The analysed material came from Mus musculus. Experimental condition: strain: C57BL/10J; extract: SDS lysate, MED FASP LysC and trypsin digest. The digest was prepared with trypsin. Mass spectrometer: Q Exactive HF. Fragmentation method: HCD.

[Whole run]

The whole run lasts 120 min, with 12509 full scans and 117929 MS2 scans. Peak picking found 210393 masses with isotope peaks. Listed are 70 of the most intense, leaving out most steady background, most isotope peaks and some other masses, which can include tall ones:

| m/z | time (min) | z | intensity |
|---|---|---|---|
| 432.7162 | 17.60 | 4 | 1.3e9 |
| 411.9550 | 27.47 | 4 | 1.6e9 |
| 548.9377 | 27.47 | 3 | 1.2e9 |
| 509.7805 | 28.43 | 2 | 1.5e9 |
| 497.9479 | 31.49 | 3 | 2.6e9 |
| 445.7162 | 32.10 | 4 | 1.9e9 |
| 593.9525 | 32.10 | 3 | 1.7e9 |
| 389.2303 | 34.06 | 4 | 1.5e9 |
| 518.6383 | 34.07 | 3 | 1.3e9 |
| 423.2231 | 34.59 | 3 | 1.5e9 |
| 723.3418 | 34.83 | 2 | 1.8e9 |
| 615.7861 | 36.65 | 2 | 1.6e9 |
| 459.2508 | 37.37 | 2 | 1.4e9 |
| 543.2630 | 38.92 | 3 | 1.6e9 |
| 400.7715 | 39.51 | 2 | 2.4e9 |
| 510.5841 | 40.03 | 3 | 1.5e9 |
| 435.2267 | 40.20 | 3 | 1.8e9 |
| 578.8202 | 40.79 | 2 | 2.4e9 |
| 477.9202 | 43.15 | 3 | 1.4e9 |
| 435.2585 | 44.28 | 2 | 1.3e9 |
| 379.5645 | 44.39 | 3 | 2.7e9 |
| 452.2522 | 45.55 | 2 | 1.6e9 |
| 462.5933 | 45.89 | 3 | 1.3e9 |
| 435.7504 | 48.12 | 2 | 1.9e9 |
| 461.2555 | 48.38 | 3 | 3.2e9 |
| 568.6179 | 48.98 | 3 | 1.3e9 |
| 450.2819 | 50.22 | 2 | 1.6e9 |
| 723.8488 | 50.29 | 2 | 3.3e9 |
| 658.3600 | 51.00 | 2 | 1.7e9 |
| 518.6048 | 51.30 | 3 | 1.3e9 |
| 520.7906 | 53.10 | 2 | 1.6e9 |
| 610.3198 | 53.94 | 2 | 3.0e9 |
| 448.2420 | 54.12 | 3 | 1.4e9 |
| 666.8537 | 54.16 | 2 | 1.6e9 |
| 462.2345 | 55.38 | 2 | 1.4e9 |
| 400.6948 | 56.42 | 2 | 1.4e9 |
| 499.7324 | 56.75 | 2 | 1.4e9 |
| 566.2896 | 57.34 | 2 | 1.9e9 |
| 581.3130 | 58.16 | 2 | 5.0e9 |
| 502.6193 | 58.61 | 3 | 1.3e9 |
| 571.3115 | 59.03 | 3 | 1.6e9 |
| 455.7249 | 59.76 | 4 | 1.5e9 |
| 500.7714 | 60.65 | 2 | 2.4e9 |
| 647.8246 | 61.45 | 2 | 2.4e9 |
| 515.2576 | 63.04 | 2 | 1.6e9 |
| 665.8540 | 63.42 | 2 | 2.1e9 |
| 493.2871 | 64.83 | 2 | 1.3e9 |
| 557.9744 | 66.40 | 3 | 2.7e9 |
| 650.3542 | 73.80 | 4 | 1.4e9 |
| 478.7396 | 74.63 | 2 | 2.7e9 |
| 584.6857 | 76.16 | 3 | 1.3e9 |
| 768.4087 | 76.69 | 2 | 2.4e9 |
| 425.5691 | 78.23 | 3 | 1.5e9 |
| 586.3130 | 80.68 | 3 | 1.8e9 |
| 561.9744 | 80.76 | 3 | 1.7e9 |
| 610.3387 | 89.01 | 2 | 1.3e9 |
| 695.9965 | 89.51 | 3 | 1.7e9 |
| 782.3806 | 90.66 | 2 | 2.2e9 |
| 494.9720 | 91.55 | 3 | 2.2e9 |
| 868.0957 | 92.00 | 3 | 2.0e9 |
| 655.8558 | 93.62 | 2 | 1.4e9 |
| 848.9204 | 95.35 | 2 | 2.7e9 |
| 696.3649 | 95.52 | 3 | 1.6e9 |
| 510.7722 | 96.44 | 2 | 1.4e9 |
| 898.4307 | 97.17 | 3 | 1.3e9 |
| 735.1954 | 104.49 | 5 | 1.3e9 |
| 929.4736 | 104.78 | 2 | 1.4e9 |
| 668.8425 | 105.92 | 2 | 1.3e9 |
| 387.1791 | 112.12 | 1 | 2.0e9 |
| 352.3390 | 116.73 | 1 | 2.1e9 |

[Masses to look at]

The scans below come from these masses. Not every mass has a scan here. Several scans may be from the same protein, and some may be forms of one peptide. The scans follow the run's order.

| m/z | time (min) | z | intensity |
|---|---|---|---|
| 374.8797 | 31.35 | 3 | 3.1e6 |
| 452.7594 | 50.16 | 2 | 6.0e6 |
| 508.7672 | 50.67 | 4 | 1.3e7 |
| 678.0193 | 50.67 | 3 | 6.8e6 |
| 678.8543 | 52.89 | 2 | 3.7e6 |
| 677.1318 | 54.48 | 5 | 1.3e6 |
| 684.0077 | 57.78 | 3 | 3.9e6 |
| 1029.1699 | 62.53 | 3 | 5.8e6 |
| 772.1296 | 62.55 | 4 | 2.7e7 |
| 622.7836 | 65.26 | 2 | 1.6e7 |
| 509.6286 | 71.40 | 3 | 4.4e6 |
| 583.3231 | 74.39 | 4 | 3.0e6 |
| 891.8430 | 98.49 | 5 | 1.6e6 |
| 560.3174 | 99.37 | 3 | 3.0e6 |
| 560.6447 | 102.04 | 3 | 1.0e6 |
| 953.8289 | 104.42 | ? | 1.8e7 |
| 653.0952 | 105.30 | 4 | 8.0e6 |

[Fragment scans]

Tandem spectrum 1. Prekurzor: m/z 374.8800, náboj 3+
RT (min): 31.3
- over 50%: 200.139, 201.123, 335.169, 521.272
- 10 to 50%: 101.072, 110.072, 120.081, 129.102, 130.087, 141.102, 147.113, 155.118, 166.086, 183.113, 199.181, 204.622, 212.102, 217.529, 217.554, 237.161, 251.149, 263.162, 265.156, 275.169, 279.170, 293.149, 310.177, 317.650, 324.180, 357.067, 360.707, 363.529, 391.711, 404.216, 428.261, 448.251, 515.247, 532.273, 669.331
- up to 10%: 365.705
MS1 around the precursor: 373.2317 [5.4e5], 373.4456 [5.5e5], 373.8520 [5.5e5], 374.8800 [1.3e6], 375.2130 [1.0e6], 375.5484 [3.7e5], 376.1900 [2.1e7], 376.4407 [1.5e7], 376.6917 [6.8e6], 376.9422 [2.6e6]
Matches:
1. NLLLHQEGAK (prob. 99%)
Protein: Catenin beta-1 (Ctnnb1, Q02248)
What each peak is: 201.12 y2-NH3, 335.17 y6^2+, 200.14 a2, 391.71 y7^2+, 147.11 y1, 129.10 y1-H2O, 110.07 immonium H, 669.33 y6, 130.09 y1-NH3, 532.27 y5, 515.25 y5-NH3, 251.15 internal-LH, 275.17 y3, 448.25 y8^2+, 404.22 y4, 101.07 immonium Q

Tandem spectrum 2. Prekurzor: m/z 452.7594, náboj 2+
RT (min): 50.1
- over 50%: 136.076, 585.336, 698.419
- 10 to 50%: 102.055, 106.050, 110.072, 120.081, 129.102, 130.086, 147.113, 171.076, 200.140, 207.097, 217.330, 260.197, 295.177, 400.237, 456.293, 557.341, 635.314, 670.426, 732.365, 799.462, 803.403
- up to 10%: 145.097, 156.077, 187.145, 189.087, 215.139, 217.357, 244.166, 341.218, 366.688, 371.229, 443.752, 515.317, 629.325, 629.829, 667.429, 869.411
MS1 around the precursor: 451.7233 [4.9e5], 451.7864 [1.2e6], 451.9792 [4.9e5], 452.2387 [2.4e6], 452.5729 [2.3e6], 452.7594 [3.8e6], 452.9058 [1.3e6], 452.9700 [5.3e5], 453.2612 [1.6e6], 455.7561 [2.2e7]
Matches:
1. RLSVELTS (prob. 98%)
Protein: Catenin beta-1 (Ctnnb1, Q02248)
What each peak is: 585.34 b5, 698.42 b6, 102.06 immonium E, 207.10 y2, 670.43 a6, 106.05 y1, 635.31 y6, 456.29 b4, 799.46 b7, 400.24 b7^2+, 557.34 a5, 443.75 prec-H2O^2+, 189.09 y2-H2O

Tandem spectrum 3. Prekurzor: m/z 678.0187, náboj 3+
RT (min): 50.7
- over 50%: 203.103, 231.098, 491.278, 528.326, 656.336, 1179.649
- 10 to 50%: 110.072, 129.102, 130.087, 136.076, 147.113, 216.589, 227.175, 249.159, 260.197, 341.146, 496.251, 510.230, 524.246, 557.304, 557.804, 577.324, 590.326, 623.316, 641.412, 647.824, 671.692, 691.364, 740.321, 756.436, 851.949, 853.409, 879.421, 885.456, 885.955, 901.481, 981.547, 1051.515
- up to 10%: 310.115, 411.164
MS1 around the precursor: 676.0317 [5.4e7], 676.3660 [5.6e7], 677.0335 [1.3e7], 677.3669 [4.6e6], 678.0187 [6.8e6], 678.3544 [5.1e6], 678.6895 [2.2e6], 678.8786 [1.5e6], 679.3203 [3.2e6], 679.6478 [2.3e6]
Matches:
1. TEVTGDHIPTPQDLPQRK (prob. 99%)
Protein: cAMP-regulated phosphoprotein 19 (Arpp19, P56212)
What each peak is: 231.10 b2, 1179.65 y10, 203.10 a2, 491.28 y8^2+, 528.33 y4, 853.41 b8, 981.55 y8, 901.48 y16^2+, 147.11 y1, 641.41 y5, 851.95 y15^2+, 1051.52 b10, 756.44 y6, 129.10 y1-H2O, 590.33 y10^2+, 740.32 b7, 341.15 internal-PQD, 130.09 y1-NH3, 110.07 immonium H, 310.12 internal-GDH, 411.16 internal-TGDH

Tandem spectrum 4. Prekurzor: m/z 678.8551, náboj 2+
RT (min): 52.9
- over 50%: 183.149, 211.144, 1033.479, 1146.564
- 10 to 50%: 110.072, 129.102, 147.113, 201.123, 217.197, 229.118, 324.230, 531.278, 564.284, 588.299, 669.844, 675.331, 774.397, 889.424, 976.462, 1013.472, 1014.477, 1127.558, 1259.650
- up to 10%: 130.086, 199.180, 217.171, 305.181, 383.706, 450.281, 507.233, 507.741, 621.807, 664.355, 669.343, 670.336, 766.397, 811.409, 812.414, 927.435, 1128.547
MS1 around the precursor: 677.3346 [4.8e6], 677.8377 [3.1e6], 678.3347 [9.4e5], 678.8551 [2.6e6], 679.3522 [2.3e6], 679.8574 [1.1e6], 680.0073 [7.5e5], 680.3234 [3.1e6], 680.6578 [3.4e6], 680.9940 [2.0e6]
Matches:
1. PLLGSDVSGPEGTK (prob. 99%)
Protein: C-Maf-inducing protein (Cmip, Q9D486)
What each peak is: 183.15 a2, 211.14 b2, 1146.56 y12, 1033.48 y11, 675.33 y7, 129.10 y1-H2O, 147.11 y1, 588.30 y6, 976.46 y10, 324.23 b3, 669.84 prec-H2O^2+, 531.28 y5, 1259.65 y13, 774.40 y8, 889.42 y9, 305.18 y3, 1128.55 y12-H2O, 670.34 prec-NH3^2+, 130.09 y1-NH3

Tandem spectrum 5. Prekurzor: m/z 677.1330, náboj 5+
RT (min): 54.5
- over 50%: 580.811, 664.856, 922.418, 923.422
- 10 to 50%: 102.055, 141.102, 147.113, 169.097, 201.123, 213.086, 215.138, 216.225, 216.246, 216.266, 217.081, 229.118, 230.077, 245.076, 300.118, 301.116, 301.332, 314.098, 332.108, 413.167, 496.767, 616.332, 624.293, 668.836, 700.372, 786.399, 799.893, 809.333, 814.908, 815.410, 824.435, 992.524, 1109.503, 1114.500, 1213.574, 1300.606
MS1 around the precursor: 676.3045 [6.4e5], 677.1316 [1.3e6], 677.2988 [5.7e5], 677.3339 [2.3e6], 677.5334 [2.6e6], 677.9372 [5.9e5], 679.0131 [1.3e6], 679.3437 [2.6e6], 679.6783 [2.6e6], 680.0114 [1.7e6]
Matches:
1. VEEDEVRDAAVSPDLGAGGDAPAPAPAPAHTRDK (prob. 90%)
Protein: Diacylglycerol O-acyltransferase 1 (Dgat1, Q9Z2A7)
What each peak is: 664.86 y13^2+, 580.81 y11^2+, 815.41 y17^2+ M+1, 496.77 y9^2+, 245.08 internal-ED, 1213.57 b11, 992.52 y9, 169.10 internal-AP, 814.91 y17^2+, 213.09 internal-PD, 300.12 internal-SPD, 1114.50 b10, 217.08 internal-ED-CO, 141.10 internal-AP-CO, 700.37 y14^2+, 229.12 b2, 147.11 y1, 201.12 a2, 824.44 y7, 1300.61 b12, 616.33 y12^2+, 786.40 y16^2+, 230.08 internal-GGD, 102.06 immonium E, 301.12 internal-AGGD

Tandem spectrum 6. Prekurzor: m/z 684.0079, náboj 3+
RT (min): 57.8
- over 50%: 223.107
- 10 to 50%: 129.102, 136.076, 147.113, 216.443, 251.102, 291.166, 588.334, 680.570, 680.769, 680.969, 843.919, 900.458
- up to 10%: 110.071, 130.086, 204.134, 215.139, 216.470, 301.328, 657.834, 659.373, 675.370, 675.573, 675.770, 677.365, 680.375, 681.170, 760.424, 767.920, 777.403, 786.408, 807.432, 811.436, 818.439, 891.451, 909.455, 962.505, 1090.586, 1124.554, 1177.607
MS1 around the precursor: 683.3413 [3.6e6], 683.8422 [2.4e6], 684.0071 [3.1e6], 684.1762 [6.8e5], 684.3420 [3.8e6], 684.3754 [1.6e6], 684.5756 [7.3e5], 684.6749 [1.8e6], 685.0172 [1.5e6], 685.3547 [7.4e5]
Matches:
1. SYLDSGIHSGATTTAPSLSGK (prob. 99%)
Protein: Catenin beta-1 (Ctnnb1, Q02248)
What each peak is: 223.11 a2, 251.10 b2, 588.33 y6, 900.46 y19^2+, 147.11 y1, 136.08 immonium Y, 129.10 y1-H2O, 843.92 y18^2+, 291.17 y3, 657.83 y14^2+, 786.41 y17^2+, 110.07 immonium H, 130.09 y1-NH3, 760.42 y8, 659.37 y7, 1177.61 y13, 204.13 y2, 1090.59 y12, 891.45 y19-H2O^2+, 962.51 y10, 777.40 y17-H2O^2+

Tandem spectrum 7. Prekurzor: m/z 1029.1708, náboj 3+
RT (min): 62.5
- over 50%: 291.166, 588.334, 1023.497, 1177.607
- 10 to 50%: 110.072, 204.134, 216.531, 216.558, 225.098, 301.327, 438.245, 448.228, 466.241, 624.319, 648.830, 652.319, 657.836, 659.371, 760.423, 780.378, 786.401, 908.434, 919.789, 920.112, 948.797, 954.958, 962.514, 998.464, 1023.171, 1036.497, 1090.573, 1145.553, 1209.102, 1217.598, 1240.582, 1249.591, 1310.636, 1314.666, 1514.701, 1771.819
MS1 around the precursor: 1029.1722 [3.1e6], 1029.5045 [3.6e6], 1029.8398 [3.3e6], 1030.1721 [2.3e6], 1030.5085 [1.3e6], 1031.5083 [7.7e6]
Compared with scan 6, this peptide measures about 1035.49 Da heavier. Recurring here: scan 6's y6, y7, y8, y10, y12, y13, y14^2+ and y17^2+.
Matches:
1. AAVSHWQQQSYLDSGIHSGATTTAPSLSGK (prob. 99%)
Protein: Catenin beta-1 (Ctnnb1, Q02248)
What each peak is: 588.33 y6, 1023.50 prec-NH3^3+, 1177.61 y13, 291.17 y3, 657.84 y14^2+, 652.32 b6, 1090.57 y12, 110.07 immonium H, 786.40 y17^2+, 1314.67 y14, 1249.59 b24^2+, 466.24 b5, 438.25 a5, 1514.70 b13, 954.96 b17^2+, 1310.64 y25^2+, 1023.17 prec-H2O^3+, 204.13 y2, 780.38 b7, 962.51 y10, 448.23 b5-H2O, 908.43 b8, 659.37 y7, 1217.60 y24^2+, 1240.58 b24-H2O^2+, 998.46 b18^2+, 225.10 internal-SH, 648.83 y14-H2O^2+, 1036.50 b9, 760.42 y8

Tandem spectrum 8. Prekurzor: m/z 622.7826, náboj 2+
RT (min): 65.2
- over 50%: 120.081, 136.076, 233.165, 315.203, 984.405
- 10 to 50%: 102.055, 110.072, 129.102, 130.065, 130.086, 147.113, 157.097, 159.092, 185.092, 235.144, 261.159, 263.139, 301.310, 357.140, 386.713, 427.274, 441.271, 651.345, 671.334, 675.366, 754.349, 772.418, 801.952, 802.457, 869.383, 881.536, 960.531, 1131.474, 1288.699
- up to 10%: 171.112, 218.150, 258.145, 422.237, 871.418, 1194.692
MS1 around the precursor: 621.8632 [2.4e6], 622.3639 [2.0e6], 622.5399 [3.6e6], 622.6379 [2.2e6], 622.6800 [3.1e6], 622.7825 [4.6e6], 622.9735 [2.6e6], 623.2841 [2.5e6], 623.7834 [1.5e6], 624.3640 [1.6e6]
Matches:
1. LFDDCTQQFK (prob. 99%)
Protein: Serine/threonine-protein phosphatase 2A 56 kDa regulatory subunit gamma isoform (Ppp2r5c, Q60996)
What each peak is: 120.08 immonium F, 233.17 a2, 984.41 y8, 147.11 y1, 129.10 y1-H2O, 130.09 y1-NH3, 1131.47 y9, 869.38 y7, 754.35 y6, 261.16 b2, 651.35 y5, 422.24 y3

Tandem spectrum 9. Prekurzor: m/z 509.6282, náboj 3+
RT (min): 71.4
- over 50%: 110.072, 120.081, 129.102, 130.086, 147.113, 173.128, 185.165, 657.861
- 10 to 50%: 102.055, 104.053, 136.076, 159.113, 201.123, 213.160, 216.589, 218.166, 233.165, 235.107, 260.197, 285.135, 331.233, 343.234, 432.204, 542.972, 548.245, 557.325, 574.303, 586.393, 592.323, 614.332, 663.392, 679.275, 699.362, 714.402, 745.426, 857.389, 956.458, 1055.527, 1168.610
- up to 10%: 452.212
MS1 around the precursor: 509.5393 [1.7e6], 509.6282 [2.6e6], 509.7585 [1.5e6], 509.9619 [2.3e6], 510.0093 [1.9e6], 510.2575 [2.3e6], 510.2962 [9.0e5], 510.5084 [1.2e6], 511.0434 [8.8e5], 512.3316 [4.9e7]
Matches:
1. VLSNPSRWEVVLK (prob. 99%)
Protein: C-Maf-inducing protein (Cmip, Q9D486)
What each peak is: 147.11 y1, 185.17 a2, 130.09 y1-NH3, 129.10 y1-H2O, 657.86 y11^2+, 260.20 y2, 714.40 y12^2+, 213.16 b2, 557.33 y9^2+, 1168.61 b10, 102.06 immonium E

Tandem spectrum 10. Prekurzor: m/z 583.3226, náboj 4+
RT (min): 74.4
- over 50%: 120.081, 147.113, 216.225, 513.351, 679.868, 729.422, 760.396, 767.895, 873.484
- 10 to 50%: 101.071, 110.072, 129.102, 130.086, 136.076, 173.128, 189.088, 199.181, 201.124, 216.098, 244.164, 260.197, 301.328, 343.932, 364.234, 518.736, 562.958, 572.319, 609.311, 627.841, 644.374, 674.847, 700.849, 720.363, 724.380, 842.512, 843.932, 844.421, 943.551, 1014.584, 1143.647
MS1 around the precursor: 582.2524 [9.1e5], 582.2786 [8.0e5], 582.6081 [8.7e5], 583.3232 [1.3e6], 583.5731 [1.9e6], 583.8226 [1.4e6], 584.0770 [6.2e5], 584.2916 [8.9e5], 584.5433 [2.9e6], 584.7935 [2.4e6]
Matches:
1. LLHPSPDLVSQEATLSEPRLK (prob. 99%)
Protein: C-Maf-inducing protein (Cmip, Q9D486)
What each peak is: 873.48 b8, 679.87 y12^2+, 729.42 y6, 760.40 b7, 513.35 y4, 147.11 y1, 364.23 b3, 216.10 internal-SQ, 129.10 y1-H2O, 110.07 immonium H, 201.12 internal-LS, 842.51 y7, 943.55 y8, 101.07 immonium Q, 1014.58 y9, 199.18 a2, 173.13 internal-LS-CO, 1143.65 y10, 130.09 y1-NH3, 260.20 y2, 572.32 y10^2+, 627.84 y11-NH3^2+

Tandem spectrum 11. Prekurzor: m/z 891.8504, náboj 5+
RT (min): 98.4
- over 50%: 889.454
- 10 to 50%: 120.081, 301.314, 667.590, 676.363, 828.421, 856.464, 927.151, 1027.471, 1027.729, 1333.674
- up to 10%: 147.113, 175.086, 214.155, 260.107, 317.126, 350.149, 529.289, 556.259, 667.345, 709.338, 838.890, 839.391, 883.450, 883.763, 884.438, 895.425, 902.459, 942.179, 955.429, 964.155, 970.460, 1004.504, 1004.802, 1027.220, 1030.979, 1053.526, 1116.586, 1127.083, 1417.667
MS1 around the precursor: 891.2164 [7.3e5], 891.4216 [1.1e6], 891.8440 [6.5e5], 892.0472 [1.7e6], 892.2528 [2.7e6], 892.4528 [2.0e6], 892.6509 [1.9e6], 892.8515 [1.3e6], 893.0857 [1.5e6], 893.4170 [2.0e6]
Matches:
1. VRAAMFPETLDEGMQIPSTQFDAAHPTNVQRLAEPSQMLK (prob. 90%)
Protein: Catenin beta-1 (Ctnnb1, Q02248)
What each peak is: 889.45 y24^3+, 676.36 b6, 1333.67 y24^2+, 120.08 b2-NH3^2+, 856.46 y15^2+, 927.15 y25^3+, 902.46 b8, 839.39 b15^2+ M+1, 709.34 b13^2+, 317.13 internal-GMQ, 1053.53 y19^2+, 838.89 b15^2+, 147.11 y1, 1127.08 y20^2+, 895.43 b16^2+, 529.29 b5, 260.11 internal-MQ, 556.26 internal-PETLD, 1116.59 b10, 1417.67 b13, 884.44 b8-H2O

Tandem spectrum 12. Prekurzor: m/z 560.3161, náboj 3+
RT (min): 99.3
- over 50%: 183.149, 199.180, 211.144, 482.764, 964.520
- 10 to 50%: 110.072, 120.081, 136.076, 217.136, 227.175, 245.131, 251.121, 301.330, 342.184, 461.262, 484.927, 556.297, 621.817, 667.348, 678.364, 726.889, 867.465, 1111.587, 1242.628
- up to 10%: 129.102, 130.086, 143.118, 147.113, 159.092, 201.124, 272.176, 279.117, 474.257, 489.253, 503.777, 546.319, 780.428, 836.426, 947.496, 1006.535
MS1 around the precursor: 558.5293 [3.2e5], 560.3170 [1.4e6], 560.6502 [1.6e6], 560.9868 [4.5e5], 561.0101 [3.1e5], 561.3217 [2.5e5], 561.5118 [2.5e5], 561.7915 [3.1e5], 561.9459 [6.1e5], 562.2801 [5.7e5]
Matches:
1. ILPIMFPSLYRNSK (prob. 99%)
Protein: Serine/threonine-protein phosphatase 2A 56 kDa regulatory subunit gamma isoform (Ppp2r5c, Q60996)
What each peak is: 183.15 internal-LP-CO, 964.52 y8, 482.76 y8^2+, 199.18 a2, 211.14 internal-LP, 621.82 y10^2+, 342.18 internal-PIM, 120.08 immonium F, 556.30 y9^2+, 251.12 internal-MF-CO, 1111.59 y9, 484.93 y12^3+, 227.18 b2, 1242.63 y10, 726.89 y12^2+, 678.36 y11^2+, 867.47 y7, 245.13 internal-IM, 217.14 internal-IM-CO, 136.08 immonium Y, 667.35 y5, 129.10 y1-H2O, 147.11 y1, 489.25 internal-PIMF, 947.50 y8-NH3, 780.43 y6, 279.12 internal-MF, 130.09 y1-NH3, 201.12 internal-SL

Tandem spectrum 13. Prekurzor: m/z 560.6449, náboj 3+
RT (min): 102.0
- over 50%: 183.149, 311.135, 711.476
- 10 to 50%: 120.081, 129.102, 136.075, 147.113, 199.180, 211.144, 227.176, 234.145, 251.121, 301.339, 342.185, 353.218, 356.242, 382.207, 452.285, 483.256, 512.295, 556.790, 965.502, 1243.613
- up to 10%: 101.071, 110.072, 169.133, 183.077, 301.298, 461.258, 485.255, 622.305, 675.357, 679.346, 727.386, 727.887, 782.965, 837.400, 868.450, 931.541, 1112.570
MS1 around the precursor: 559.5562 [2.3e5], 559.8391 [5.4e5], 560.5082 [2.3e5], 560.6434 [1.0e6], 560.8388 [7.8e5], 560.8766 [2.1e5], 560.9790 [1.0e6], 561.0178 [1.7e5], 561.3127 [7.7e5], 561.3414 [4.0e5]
Compared with scan 12, the neutral mass is about 0.99 Da heavier. Shared peaks include scan 12's b2 and y1. Shifted by that mass, divided by the ion's charge: scan 12's y7 to 868.45, y8 to 965.50, y8^2+ to 483.26, y9 to 1112.57, y9^2+ to 556.79.
Matches:
1. ILPIMFPSLYRN[Deamidated]SK (prob. 95%)
Protein: Serine/threonine-protein phosphatase 2A 56 kDa regulatory subunit gamma isoform (Ppp2r5c, Q60996)
What each peak is: 965.50 y8, 199.18 a2, 483.26 y8^2+, 120.08 immonium F, 227.18 b2, 234.15 y2, 136.08 immonium Y, 1243.61 y10, 342.19 internal-PIM, 129.10 y1-H2O, 147.11 y1, 556.79 y9^2+, 382.21 y6-H2O^2+, 622.31 y10^2+, 485.26 y12^3+, 727.89 y12^2+ M+1, 1112.57 y9, 727.39 y12^2+, 868.45 y7

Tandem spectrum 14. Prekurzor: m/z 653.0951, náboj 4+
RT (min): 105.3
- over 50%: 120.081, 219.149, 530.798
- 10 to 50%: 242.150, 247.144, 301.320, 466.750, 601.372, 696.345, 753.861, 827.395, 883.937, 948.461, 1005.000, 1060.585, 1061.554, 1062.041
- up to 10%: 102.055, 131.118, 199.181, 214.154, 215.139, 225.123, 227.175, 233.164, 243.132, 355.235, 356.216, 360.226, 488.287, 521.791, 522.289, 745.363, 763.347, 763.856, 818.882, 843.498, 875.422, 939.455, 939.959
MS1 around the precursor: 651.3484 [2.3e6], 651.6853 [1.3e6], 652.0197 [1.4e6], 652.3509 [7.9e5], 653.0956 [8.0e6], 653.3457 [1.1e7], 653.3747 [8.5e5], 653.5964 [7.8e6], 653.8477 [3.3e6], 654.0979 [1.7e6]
Matches:
1. FVLQLLELFDSEDPRERDFLK (prob. 99%)
Protein: Serine/threonine-protein phosphatase 2A 56 kDa regulatory subunit gamma isoform (Ppp2r5c, Q60996)
What each peak is: 530.80 y8^2+, 120.08 immonium F, 219.15 a2, 827.40 y13^2+, 242.15 internal-LQ, 753.86 y12^2+, 948.46 y15^2+, 883.94 y14^2+, 247.14 b2, 696.35 y11^2+, 1061.55 y17^2+, 1005.00 y16^2+, 1060.59 y8, 601.37 b5, 488.29 b4, 355.24 internal-LQL, 939.96 y15-NH3^2+, 843.50 b7, 745.36 y12-NH3^2+, 243.13 internal-LE, 225.12 internal-LE-H2O, 199.18 internal-LL-CO, 522.29 y4, 360.23 b3, 939.46 y15-H2O^2+, 356.22 internal-LLE, 214.15 internal-LQ-CO, 102.06 immonium E, 215.14 internal-LE-CO, 227.18 internal-LL, 521.79 y8-H2O^2+, 818.88 y13-NH3^2+, 875.42 y14-NH3^2+

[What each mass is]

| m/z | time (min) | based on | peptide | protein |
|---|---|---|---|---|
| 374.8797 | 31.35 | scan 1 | NLLLHQEGAK | Ctnnb1 |
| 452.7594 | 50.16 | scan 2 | RLSVELTS | Ctnnb1 |
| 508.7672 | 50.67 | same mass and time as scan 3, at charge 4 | TEVTGDHIPTPQDLPQRK | Arpp19 |
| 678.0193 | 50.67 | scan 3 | TEVTGDHIPTPQDLPQRK | Arpp19 |
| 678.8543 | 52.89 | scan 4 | PLLGSDVSGPEGTK | Cmip |
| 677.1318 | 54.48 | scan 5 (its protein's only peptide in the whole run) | VEEDEVRDAAVSPDLGAGGDAPAPAPAPAHTRDK | Dgat1 (rests on one peptide) |
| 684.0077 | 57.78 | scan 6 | SYLDSGIHSGATTTAPSLSGK | Ctnnb1 |
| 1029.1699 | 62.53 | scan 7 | AAVSHWQQQSYLDSGIHSGATTTAPSLSGK | Ctnnb1 |
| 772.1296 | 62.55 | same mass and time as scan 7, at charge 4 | AAVSHWQQQSYLDSGIHSGATTTAPSLSGK | Ctnnb1 |
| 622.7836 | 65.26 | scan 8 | LFDDCTQQFK | Ppp2r5c |
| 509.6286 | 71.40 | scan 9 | VLSNPSRWEVVLK | Cmip |
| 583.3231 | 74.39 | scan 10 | LLHPSPDLVSQEATLSEPRLK | Cmip |
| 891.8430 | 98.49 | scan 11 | VRAAMFPETLDEGMQIPSTQFDAAHPTNVQRLAEPSQMLK | Ctnnb1 |
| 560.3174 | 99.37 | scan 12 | ILPIMFPSLYRNSK | Ppp2r5c |
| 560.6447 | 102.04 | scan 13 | ILPIMFPSLYRN[Deamidated]SK | Ppp2r5c |
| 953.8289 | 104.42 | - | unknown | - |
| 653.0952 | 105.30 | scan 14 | FVLQLLELFDSEDPRERDFLK | Ppp2r5c |

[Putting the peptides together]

- Scans 1, 2, 6, 7 and 11: 5 peptides of Catenin beta-1 (Ctnnb1, Q02248). These scans cover residues 20-49, 94-133, 261-270 and 673-680 of its 781 residues.
- Scans 4, 9 and 10: 3 peptides of C-Maf-inducing protein (Cmip, Q9D486). These scans cover residues 20-33, 168-180 and 373-393 of its 773 residues.
- Scans 8, 12, 13 and 14: 3 peptides of Serine/threonine-protein phosphatase 2A 56 kDa regulatory subunit gamma isoform (Ppp2r5c, Q60996). These scans cover residues 163-183, 366-379 and 404-413 of its 524 residues.